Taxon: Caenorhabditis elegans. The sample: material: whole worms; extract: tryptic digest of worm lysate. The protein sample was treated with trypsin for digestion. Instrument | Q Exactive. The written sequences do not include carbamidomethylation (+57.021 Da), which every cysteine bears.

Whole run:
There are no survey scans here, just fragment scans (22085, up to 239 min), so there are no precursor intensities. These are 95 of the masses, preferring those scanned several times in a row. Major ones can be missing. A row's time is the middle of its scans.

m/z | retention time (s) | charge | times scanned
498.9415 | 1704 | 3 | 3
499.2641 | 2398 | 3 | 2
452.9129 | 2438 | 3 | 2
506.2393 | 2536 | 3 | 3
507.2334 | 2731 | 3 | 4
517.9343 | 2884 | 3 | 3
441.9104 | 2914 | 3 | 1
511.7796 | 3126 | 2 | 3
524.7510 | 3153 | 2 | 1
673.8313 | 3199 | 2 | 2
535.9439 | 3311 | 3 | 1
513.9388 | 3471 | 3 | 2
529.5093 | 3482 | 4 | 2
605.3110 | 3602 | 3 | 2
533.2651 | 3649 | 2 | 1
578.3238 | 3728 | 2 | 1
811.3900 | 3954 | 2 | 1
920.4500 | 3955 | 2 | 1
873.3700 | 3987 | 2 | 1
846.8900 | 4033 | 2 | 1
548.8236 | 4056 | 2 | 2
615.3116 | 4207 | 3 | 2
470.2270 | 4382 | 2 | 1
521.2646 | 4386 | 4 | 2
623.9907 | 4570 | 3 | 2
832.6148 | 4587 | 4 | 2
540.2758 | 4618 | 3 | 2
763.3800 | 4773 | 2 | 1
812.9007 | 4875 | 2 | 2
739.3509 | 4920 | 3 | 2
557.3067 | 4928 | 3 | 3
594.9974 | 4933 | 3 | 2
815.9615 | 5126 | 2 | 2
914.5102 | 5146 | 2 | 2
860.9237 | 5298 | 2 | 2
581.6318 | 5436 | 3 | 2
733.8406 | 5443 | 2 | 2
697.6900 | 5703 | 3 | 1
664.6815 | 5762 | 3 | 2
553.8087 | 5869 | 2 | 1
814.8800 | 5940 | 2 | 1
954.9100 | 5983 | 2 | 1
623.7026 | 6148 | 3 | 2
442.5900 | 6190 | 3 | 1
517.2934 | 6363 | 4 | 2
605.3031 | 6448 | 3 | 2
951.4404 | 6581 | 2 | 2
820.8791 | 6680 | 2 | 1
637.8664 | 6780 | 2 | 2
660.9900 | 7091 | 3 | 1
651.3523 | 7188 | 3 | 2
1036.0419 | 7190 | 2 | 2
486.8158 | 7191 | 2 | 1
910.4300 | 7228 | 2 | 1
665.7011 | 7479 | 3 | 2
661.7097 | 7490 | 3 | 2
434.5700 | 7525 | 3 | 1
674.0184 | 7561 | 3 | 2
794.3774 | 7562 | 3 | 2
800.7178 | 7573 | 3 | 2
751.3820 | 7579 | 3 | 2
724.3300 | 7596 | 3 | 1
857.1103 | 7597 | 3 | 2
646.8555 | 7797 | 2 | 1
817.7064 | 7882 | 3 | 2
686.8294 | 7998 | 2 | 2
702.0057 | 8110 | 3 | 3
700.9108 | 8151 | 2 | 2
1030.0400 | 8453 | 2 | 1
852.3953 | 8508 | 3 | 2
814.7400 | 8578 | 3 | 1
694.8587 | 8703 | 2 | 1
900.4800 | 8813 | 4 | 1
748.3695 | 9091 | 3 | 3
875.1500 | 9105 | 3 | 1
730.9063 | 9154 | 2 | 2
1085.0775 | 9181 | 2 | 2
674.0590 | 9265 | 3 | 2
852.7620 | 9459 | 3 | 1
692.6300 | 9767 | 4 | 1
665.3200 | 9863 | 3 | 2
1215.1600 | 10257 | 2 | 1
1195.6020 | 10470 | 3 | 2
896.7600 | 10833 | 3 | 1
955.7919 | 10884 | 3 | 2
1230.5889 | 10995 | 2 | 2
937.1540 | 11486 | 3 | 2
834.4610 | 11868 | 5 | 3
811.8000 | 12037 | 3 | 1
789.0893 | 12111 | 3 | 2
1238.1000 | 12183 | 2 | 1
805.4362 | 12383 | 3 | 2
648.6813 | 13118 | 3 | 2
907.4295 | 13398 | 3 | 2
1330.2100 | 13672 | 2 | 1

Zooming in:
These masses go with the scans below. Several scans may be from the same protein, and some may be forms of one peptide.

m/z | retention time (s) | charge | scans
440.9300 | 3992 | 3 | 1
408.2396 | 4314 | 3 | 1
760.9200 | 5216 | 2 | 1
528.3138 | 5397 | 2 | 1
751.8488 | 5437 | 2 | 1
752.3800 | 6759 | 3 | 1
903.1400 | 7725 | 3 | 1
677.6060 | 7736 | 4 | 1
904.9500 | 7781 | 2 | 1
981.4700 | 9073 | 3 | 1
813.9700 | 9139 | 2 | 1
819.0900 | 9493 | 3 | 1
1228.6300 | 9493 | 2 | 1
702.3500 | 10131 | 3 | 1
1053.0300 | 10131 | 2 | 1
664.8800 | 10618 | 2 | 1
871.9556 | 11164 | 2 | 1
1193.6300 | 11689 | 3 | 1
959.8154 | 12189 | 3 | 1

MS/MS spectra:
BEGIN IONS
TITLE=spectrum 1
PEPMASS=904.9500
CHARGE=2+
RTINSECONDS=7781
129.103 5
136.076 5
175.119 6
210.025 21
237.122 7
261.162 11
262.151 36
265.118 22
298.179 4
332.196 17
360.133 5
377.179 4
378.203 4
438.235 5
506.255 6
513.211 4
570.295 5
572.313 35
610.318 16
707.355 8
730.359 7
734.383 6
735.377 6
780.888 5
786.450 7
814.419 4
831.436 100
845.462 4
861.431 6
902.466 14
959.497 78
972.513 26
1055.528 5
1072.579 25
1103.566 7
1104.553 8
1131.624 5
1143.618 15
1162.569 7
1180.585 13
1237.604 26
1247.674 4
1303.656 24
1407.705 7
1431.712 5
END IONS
Possible peptides:
- TYIQCALGAPPIFDSR	99%
Source protein: BPTI/Kunitz inhibitor domain-containing protein (CELE_K11D12.13, Q4R127)
Fragment ions: y1 at 175.119 | y2 at 262.151 | y3 at 377.179 | y6 at 734.383 | y7 at 831.436 | y8 at 902.466 | y9 at 959.497 | y10 at 1072.579 | y11 at 1143.618 | y11++ at 572.313 | y12 at 1303.656 | y13 at 1431.712 | b2 at 265.118 | b3 at 378.203 | b4 at 506.255 | y7-NH3 at 814.419 | y13-H2O++ at 707.355 | a2 at 237.122 | internal IF at 261.162 | internal QCA at 360.133 | internal PPIFD at 570.295 | imm(Y) at 136.076

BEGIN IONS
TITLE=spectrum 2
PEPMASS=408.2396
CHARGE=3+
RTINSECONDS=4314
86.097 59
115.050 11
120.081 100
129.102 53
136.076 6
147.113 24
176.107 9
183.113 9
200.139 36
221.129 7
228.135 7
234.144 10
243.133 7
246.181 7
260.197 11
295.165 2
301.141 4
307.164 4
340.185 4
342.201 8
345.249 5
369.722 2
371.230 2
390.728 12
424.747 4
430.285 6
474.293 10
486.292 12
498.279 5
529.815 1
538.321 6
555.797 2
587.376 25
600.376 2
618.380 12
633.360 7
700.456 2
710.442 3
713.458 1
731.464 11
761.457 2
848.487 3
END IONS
Possible peptides:
- FTDKLGLTLSK	99%
Source protein: Serine carboxypeptidase ctsa-1.2 (ctsa-1.2, P52715)
Fragment ions: y1 at 147.113 | y2 at 234.144 | y6 at 618.380 | y7 at 731.464 | y8++ at 430.285 | y10++ at 538.321 | y1-H2O at 129.102 | y6-H2O at 600.376 | y7-H2O at 713.458 | a2 at 221.129 | imm(L/I) at 86.097 | imm(F) at 120.081
Likely interfering peptide: GGDFSKFPELK (3+), giving b2 at 115.050 | y2 at 260.197 | y4 at 486.292 | y5 at 633.360 | y6 at 761.457 | y7 at 848.487

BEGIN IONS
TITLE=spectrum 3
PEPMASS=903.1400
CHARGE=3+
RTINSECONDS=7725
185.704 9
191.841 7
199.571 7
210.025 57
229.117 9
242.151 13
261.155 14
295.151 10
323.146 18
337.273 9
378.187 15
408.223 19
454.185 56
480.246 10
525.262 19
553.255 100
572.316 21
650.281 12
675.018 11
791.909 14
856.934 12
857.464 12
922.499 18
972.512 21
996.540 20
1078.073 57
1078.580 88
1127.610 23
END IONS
Possible peptides:
- GAGHMVPTDKPAVAEHIIQSFLFNK	90%
Source protein: Serine carboxypeptidase ctsa-1.2 (ctsa-1.2, P52715)
Fragment ions: y2 at 261.155 | y3 at 408.223 | y8 at 996.540 | y15++ at 857.464 | y19++ at 1078.073 | y20++ at 1127.610 | b4 at 323.146 | b5 at 454.185 | b6 at 553.255 | a4 at 295.151 | a6 at 525.262 | internal IQ at 242.151 | y19++ isotope at 1078.580

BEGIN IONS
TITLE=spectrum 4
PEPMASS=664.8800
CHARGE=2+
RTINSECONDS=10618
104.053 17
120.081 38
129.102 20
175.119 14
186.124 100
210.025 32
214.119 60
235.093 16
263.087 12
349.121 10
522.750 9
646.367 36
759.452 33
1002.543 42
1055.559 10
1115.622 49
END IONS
Possible peptides:
- NVLGWILMQVR	99%
Source protein: Uncharacterized protein F44E2.8 (F44E2.8, P34438)
Fragment ions: y1 at 175.119 | y5 at 646.367 | y6 at 759.452 | y8 at 1002.543 | y9 at 1115.622 | b2 at 214.119 | b9 at 1055.559 | a2 at 186.124 | imm(M) at 104.053

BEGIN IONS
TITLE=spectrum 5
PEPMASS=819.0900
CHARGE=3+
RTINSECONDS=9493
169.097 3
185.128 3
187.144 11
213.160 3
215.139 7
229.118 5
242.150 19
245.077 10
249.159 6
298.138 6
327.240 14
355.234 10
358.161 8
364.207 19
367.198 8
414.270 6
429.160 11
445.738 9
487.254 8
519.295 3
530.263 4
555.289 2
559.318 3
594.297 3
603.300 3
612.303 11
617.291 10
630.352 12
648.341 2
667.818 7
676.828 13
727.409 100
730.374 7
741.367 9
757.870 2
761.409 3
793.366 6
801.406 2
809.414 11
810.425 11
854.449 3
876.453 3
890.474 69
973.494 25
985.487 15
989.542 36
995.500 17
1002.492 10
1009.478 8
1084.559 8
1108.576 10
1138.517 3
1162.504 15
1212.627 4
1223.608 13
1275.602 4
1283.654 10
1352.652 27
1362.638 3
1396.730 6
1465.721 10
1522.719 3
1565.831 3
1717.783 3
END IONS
Possible peptides:
- ALGIPSSLPAWSICSNAISYGYK	90%
Source protein: Serine carboxypeptidase ctsa-1.2 (ctsa-1.2, P52715)
Fragment ions: y3 at 367.198 | y4 at 530.263 | y5 at 617.291 | y6 at 730.374 | y7 at 801.406 | y9 at 1002.492 | y10 at 1162.504 | y11 at 1275.602 | y12 at 1362.638 | b2 at 185.128 | b3 at 242.150 | b4 at 355.234 | a4 at 327.240
Likely interfering peptide: TLTAVHDAWLDELVYPAEVVGR (3+), giving b2 at 215.139 | y5 at 559.318 | y6 at 630.352 | y7 at 727.409 | b8 at 809.414 | y8 at 890.474 | y9 at 989.542 | b9 at 995.500 | b10 at 1108.576 | b11 at 1223.608 | b12 at 1352.652

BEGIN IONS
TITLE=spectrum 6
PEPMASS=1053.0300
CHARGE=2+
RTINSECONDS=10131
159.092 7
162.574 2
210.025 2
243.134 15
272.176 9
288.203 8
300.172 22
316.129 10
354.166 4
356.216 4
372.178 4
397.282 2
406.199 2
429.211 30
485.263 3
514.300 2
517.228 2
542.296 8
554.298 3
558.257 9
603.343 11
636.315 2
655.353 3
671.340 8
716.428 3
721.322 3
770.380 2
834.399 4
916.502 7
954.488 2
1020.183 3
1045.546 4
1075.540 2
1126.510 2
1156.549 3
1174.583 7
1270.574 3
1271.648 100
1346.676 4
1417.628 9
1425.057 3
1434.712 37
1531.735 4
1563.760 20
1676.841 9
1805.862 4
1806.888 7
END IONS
Possible peptides:
- IWELEYPEEAEISLDRL	99%
Source protein: Protein unc-87 (unc-87, P37806)
Fragment ions: y2 at 288.203 | y5 at 603.343 | y6 at 716.428 | y8 at 916.502 | y9 at 1045.546 | y10 at 1174.583 | y11 at 1271.648 | y11++ at 636.315 | y12 at 1434.712 | y13 at 1563.760 | y14 at 1676.841 | y15 at 1805.862 | b2 at 300.172 | b3 at 429.211 | b4 at 542.296 | b5 at 671.340 | b6 at 834.399 | a2 at 272.176 | a4 at 514.300 | internal EL at 243.134 | internal WE at 316.129 | internal ELE-H2O at 354.166 | internal ELE at 372.178 | internal LEY at 406.199 | internal WELE at 558.257 | imm(W) at 159.092

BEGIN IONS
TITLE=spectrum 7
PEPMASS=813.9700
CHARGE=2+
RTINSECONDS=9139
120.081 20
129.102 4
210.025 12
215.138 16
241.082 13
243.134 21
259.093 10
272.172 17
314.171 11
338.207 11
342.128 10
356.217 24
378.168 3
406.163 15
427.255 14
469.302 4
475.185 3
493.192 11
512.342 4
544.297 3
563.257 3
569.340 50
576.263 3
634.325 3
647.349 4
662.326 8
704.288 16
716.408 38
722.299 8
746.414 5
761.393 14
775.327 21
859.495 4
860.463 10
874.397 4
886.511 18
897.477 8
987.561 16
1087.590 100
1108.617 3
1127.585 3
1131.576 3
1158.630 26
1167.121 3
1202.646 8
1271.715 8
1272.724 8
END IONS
Possible peptides:
- EILLAPMIVSQSLGR	99%
Source protein: Small ribosomal subunit protein uS9m (mrps-9, P34388)
Fragment ions: y6 at 647.349 | y7 at 746.414 | y8 at 859.495 | y10 at 1087.590 | y10++ at 544.297 | y11 at 1158.630 | y12 at 1271.715 | b2 at 243.134 | b3 at 356.217 | b4 at 469.302 | b3-H2O at 338.207 | a2 at 215.138 | y12 isotope at 1272.724

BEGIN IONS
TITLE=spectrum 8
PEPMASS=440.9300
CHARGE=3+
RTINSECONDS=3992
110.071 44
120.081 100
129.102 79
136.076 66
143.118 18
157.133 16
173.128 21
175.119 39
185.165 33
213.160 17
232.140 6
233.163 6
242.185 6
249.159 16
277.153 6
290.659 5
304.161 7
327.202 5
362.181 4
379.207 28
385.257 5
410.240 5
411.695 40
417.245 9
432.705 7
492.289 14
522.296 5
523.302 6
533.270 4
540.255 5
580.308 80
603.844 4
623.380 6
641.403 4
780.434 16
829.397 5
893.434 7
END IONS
Possible peptides:
- LKGLQTVYLER with an M+1 precursor	99%
Source protein: Protein phosphatase 1 regulatory subunit SDS22 homolog (sds-22, P45969)
Fragment ions: y1 at 175.119 | y2 at 304.161 | y3 at 417.245 | y4 at 580.308 | y4++ at 290.659 | y6 at 780.434 | y10++ at 603.844 | b2 at 242.185 | b6 at 641.403 | b6-H2O at 623.380 | imm(Y) at 136.076

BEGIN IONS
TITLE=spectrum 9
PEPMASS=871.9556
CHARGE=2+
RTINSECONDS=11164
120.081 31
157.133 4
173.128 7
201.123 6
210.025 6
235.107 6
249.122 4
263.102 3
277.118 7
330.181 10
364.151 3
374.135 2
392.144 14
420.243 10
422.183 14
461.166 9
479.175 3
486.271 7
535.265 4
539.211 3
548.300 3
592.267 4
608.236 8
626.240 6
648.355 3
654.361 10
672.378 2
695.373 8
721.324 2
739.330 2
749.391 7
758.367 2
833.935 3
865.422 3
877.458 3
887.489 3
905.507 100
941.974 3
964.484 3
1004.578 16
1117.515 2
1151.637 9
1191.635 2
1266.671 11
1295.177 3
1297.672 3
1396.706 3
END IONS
Possible peptides:
- LSFEDFVPIFQSVSK	99%
Source protein: Myosin-2 essential light chain (mlc-5, Q9XVI9)
Fragment ions: y4 at 420.243 | y5 at 548.300 | y6 at 695.373 | y8 at 905.507 | y9 at 1004.578 | y10 at 1151.637 | y11 at 1266.671 | b2 at 201.123 | b5 at 592.267 | b6 at 739.330 | y8-H2O at 887.489 | b3-H2O at 330.181 | b6-H2O at 721.324 | a2 at 173.128 | internal SF at 235.107 | internal FE-CO at 249.122 | internal DF at 263.102 | internal FE at 277.118 | internal SFE at 364.151 | internal FED-H2O at 374.135 | internal FED at 392.144 | internal SFED at 479.175 | internal PIFQ at 486.271 | internal FEDF at 539.211 | imm(F) at 120.081

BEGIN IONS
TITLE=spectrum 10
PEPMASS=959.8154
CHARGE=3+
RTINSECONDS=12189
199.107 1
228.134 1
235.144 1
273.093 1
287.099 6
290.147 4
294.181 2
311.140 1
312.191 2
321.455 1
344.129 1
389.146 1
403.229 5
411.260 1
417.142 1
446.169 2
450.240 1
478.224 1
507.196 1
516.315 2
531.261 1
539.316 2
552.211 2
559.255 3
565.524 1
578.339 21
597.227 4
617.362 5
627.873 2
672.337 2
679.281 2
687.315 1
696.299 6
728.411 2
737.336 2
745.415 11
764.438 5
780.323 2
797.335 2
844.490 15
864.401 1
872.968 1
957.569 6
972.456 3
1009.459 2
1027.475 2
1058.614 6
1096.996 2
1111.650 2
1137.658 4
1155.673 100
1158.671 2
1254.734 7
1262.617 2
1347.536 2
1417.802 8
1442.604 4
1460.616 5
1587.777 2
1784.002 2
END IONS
Possible peptides:
- GNDFYVTGESYGGIYVPTLVQTILDR	99%
Source protein: Serine carboxypeptidase ctsa-1.2 (ctsa-1.2, P52715)
Fragment ions: y2 at 290.147 | y3 at 403.229 | y4 at 516.315 | y5 at 617.362 | y6 at 745.415 | y7 at 844.490 | y8 at 957.569 | y9 at 1058.614 | y10 at 1155.673 | y10++ at 578.339 | y11 at 1254.734 | y11++ at 627.873 | y12 at 1417.802 | b3 at 287.099 | b5 at 597.227 | b6 at 696.299 | b7 at 797.335 | b13 at 1347.536 | b14 at 1460.616 | y10-H2O at 1137.658 | b4-NH3 at 417.142 | b6-NH3 at 679.281 | b7-NH3 at 780.323 | b14-H2O at 1442.604 | internal PT at 199.107 | internal VQ at 228.134 | internal PTL-H2O at 294.181 | internal FY at 311.140 | internal PTL at 312.191 | internal VPTL at 411.260 | internal PTLVQ at 539.316

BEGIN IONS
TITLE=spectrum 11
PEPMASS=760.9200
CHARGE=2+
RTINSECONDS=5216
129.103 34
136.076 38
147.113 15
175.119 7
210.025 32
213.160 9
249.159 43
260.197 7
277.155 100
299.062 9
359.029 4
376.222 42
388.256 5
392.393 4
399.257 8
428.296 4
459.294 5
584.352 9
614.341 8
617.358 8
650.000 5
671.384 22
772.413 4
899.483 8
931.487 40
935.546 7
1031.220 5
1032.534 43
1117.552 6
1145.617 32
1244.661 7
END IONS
Possible peptides:
- LYVLTGEQSAAQLK	99%
Source protein: Uncharacterized protein F44E2.8 (F44E2.8, P34438)
Fragment ions: y1 at 147.113 | y2 at 260.197 | y3 at 388.256 | y4 at 459.294 | y6 at 617.358 | y9 at 931.487 | y10 at 1032.534 | y11 at 1145.617 | b2 at 277.155 | b3 at 376.222 | y1-H2O at 129.103 | a2 at 249.159 | internal VL at 213.160 | imm(Y) at 136.076

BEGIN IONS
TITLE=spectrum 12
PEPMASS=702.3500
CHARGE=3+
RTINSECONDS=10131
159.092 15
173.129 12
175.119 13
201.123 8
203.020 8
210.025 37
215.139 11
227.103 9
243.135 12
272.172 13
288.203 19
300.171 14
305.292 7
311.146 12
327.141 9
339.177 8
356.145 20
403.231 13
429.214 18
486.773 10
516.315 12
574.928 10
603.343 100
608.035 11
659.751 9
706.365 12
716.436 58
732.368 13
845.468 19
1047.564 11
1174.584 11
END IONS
The same neutral mass as scan 6, at another charge and at about the same time. Shared peaks include scan 6's b2, b3, y2, y5, y6 and y10.
Possible peptides:
- IWELEYPEEAEISLDRL	99%
Source protein: Protein unc-87 (unc-87, P37806)
Fragment ions: y2 at 288.203 | y3 at 403.231 | y4 at 516.315 | y5 at 603.343 | y6 at 716.436 | y7 at 845.468 | y10 at 1174.584 | b2 at 300.171 | b3 at 429.214 | a2 at 272.172 | internal IS-CO at 173.129 | internal IS at 201.123 | internal EL-CO at 215.139 | internal PE at 227.103 | internal EL at 243.135 | internal PEE at 356.145 | imm(W) at 159.092

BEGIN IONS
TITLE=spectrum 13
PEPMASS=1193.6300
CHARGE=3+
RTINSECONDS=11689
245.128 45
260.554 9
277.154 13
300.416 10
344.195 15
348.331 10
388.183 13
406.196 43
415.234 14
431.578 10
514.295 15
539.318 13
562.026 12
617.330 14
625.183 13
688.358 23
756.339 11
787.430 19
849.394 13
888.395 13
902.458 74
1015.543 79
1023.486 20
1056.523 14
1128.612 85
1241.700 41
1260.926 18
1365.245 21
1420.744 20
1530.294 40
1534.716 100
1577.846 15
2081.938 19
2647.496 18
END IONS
Possible peptides:
- ELYLSDQGLQDIHGVEPLTN(deam)LLLLDVANNEIK with an M+1 precursor	70%
- ELYLSDQGLQ(deam)DIHGVEPLTNLLLLDVANNEIK with an M+1 precursor	20%
Source protein: Protein phosphatase 1 regulatory subunit SDS22 homolog (sds-22, P45969)
Fragment ions for the leading candidate: y5 at 617.330 | y6 at 688.358 | y7 at 787.430 | y8 at 902.458 | y9 at 1015.543 | y10 at 1128.612 | y11 at 1241.700 | y25++ at 1365.245 | y28++ at 1530.294 | b3 at 406.196 | b7 at 849.394 | y26-NH3++ at 1420.744 | y29-H2O++ at 1577.846 | b3-H2O at 388.183 | b8-H2O at 888.395 | internal LY at 277.154

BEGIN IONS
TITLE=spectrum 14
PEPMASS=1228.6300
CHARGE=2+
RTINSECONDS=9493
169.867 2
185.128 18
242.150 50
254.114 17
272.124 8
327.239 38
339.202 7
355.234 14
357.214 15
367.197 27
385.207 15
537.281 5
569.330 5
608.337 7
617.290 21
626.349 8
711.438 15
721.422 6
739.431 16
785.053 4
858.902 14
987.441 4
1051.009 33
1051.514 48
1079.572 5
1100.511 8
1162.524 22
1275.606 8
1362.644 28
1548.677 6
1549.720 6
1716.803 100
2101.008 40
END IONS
Possible peptides:
- ALGIPSSLPAWSICSNAISYGYK with an M+1 precursor	90%
Source protein: Serine carboxypeptidase ctsa-1.2 (ctsa-1.2, P52715)
Fragment ions: y3 at 367.197 | y5 at 617.290 | y10 at 1162.524 | y11 at 1275.606 | y12 at 1362.644 | y15 at 1716.803 | y15++ at 858.902 | y19 at 2101.008 | y19++ at 1051.009 | b2 at 185.128 | b3 at 242.150 | b4 at 355.234 | b7 at 626.349 | b8 at 739.431 | b7-H2O at 608.337 | b8-H2O at 721.422 | a4 at 327.239 | a8 at 711.438 | internal PSS-H2O at 254.114 | internal PSS at 272.124 | internal IPSS at 385.207 | y19++ isotope at 1051.514

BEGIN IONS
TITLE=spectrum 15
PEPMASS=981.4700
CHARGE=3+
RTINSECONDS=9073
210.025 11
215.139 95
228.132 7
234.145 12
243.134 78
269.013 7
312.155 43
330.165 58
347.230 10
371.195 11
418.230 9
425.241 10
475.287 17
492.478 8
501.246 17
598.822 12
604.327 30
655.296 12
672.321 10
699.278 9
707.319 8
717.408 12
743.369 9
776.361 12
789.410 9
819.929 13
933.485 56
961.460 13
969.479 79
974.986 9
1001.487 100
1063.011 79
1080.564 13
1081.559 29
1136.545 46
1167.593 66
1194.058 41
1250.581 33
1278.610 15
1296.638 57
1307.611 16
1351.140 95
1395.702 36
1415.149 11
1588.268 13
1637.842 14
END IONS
Possible peptides:
- LESLNDFWANDNKVESFSEIEQLSK	99%
Source protein: Protein phosphatase 1 regulatory subunit SDS22 homolog (sds-22, P45969)
Fragment ions: y2 at 234.145 | y3 at 347.230 | y4 at 475.287 | y5 at 604.327 | y6 at 717.408 | y8 at 933.485 | y9 at 1080.564 | y10 at 1167.593 | y11 at 1296.638 | y12 at 1395.702 | y14 at 1637.842 | y17++ at 969.479 | y21++ at 1250.581 | y24++ at 1415.149 | b2 at 243.134 | b3 at 330.165 | b6 at 672.321 | y11-H2O at 1278.610 | b3-H2O at 312.155 | b4-H2O at 425.241 | b6-NH3 at 655.296 | a2 at 215.139 | internal LN at 228.132 | internal IEQ at 371.195

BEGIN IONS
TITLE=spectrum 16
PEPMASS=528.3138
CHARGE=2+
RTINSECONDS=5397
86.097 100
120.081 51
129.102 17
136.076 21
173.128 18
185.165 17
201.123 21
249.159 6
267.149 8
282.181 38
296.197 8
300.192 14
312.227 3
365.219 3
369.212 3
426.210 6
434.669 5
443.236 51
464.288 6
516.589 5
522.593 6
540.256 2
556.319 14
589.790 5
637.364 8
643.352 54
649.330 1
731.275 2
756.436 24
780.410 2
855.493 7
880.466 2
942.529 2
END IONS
Possible peptides:
- LSVLSLPGNR	99%
Source protein: Protein phosphatase 1 regulatory subunit SDS22 homolog (sds-22, P45969)
Fragment ions: y4 at 443.236 | y5 at 556.319 | y6 at 643.352 | y7 at 756.436 | y9 at 942.529 | b2 at 201.123 | b3 at 300.192 | y4-NH3 at 426.210 | b3-H2O at 282.181 | a2 at 173.128 | imm(L/I) at 86.097

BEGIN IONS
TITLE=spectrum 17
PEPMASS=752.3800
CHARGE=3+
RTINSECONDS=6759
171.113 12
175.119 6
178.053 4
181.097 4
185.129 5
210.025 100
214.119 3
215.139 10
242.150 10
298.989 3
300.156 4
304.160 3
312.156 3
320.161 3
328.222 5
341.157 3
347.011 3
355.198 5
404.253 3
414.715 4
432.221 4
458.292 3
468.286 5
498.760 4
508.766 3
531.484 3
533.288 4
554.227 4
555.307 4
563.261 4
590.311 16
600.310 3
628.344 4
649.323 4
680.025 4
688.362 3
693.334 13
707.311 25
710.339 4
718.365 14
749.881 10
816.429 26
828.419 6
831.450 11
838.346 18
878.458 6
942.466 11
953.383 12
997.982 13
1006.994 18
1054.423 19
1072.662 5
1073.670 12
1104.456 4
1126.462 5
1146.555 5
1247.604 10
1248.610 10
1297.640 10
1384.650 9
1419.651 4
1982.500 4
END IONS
Possible peptides: none found
Several fragments fit a peptide of similar m/z: GAIEESAVLHTEGELQGLNMR (3+), giving y1 at 175.119 | b3 at 242.150 | y4 at 533.288 | y5 at 590.311 | y6 at 718.365 | y7 at 831.450 | y10 at 1146.555 | y11 at 1247.604

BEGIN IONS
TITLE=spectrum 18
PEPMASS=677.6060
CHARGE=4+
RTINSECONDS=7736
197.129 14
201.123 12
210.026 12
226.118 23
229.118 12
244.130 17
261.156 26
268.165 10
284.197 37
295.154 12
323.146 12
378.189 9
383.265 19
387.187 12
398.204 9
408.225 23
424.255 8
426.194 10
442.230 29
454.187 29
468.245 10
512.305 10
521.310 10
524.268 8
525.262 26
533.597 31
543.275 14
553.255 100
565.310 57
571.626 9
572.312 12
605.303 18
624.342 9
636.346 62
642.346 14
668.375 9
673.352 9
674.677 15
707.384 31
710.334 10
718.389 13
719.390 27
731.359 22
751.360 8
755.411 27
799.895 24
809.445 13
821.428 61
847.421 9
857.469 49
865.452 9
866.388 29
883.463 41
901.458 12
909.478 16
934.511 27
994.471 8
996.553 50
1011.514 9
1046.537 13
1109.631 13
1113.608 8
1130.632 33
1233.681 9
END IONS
Same neutral mass as scan 3, at another charge and at about the same time. Shared peaks include that scan's b4, b5, b6, y2, y3, y8 and y15++.
Possible peptides:
- GAGHMVPTDKPAVAEHIIQSFLFNK	99%
Source protein: Serine carboxypeptidase ctsa-1.2 (ctsa-1.2, P52715)
Fragment ions: y2 at 261.156 | y3 at 408.225 | y4 at 521.310 | y5 at 668.375 | y6 at 755.411 | y7 at 883.463 | y8 at 996.553 | y9 at 1109.631 | y15++ at 857.469 | b4 at 323.146 | b5 at 454.187 | b6 at 553.255 | b8 at 751.360 | b9 at 866.388 | b10 at 994.471 | b15++ at 731.359 | b16++ at 799.895 | b16+++ at 533.597 | y2-NH3 at 244.130 | y7-H2O at 865.452 | b17-H2O++ at 847.421 | b20-H2O++ at 1011.514 | a4 at 295.154 | a5 at 426.194 | a6 at 525.262 | precursor-NH3++++ at 673.352 | internal VP at 197.129 | internal PAV at 268.165 | internal PTDK at 442.230 | internal PAVAE at 468.245 | internal PAVAEH at 605.303
Likely interfering peptide: VTADVGVTSAPVINAAGVFSR (3+), giving b2 at 201.123 | b4 at 387.187 | b6 at 543.275 | y5 at 565.310 | y6 at 636.346 | b7 at 642.346 | y7 at 707.384 | y8 at 821.428 | b10 at 901.458 | y9 at 934.511 | y11 at 1130.632

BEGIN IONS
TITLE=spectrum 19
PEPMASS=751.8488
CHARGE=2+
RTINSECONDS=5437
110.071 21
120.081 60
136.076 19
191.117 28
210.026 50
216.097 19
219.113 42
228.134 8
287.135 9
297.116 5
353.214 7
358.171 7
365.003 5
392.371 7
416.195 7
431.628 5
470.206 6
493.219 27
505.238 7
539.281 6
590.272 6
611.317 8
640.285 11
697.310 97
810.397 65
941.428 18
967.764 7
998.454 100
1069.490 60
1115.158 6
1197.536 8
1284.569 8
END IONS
Possible peptides:
- FASQAGMIGFGTCR	99%
Source protein: Protein unc-87 (unc-87, P37806)
Fragment ions: y4 at 493.219 | y5 at 640.285 | y6 at 697.310 | y7 at 810.397 | y8 at 941.428 | y9 at 998.454 | y10 at 1069.490 | y11 at 1197.536 | y12 at 1284.569 | b2 at 219.113 | b5 at 505.238 | y11-H2O++ at 590.272 | b4-H2O at 416.195 | a2 at 191.117 | internal SQ at 216.097 | internal ASQ at 287.135 | internal ASQA at 358.171 | imm(F) at 120.081

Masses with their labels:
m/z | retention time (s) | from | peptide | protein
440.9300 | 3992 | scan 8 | LKGLQTVYLER with an M+1 precursor | sds-22
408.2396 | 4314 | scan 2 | FTDKLGLTLSK | ctsa-1.2
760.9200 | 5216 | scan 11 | LYVLTGEQSAAQLK | F44E2.8
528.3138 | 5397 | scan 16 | LSVLSLPGNR | sds-22
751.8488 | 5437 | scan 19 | FASQAGMIGFGTCR | unc-87
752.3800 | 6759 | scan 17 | unknown | -
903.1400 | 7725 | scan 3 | GAGHMVPTDKPAVAEHIIQSFLFNK | ctsa-1.2
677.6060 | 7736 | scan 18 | GAGHMVPTDKPAVAEHIIQSFLFNK | ctsa-1.2
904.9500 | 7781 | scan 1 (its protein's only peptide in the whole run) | TYIQCALGAPPIFDSR | BPTI/Kunitz inhibitor domain-containing protein (Q4R127) (rests on one peptide)
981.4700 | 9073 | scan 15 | LESLNDFWANDNKVESFSEIEQLSK | sds-22
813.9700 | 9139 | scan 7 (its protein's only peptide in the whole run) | EILLAPMIVSQSLGR | mrps-9 (rests on one peptide)
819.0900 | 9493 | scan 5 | ALGIPSSLPAWSICSNAISYGYK | ctsa-1.2
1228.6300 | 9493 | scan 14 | ALGIPSSLPAWSICSNAISYGYK with an M+1 precursor | ctsa-1.2
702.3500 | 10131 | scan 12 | IWELEYPEEAEISLDRL | unc-87
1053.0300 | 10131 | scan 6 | IWELEYPEEAEISLDRL | unc-87
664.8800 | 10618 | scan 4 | NVLGWILMQVR | F44E2.8
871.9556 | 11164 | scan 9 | LSFEDFVPIFQSVSK | mlc-5
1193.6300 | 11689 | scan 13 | ELYLSDQGLQDIHGVEPLTN(deam)LLLLDVANNEIK with an M+1 precursor (uncertain) | sds-22
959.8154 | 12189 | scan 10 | GNDFYVTGESYGGIYVPTLVQTILDR | ctsa-1.2

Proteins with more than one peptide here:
- Scans 2, 3, 5, 10, 14 and 18: 4 peptides of Serine carboxypeptidase ctsa-1.2 (ctsa-1.2, P52715). These scans cover residues 159-184, 326-348, 388-398 and 428-452 of its 454 residues.
- Scans 4 and 11: 2 peptides of Uncharacterized protein F44E2.8 (F44E2.8, P34438). These scans cover residues 93-106 and 223-233 of its 242 residues.
- Scans 6, 12 and 19: 2 peptides of Protein unc-87 (unc-87, P37806). These scans cover residues 481-494 and 549-565 of its 565 residues.
- Scans 8, 13, 15 and 16: 4 peptides of Protein phosphatase 1 regulatory subunit SDS22 homolog (sds-22, P45969). These scans cover residues 193-202, 217-248 and 256-291 of its 326 residues.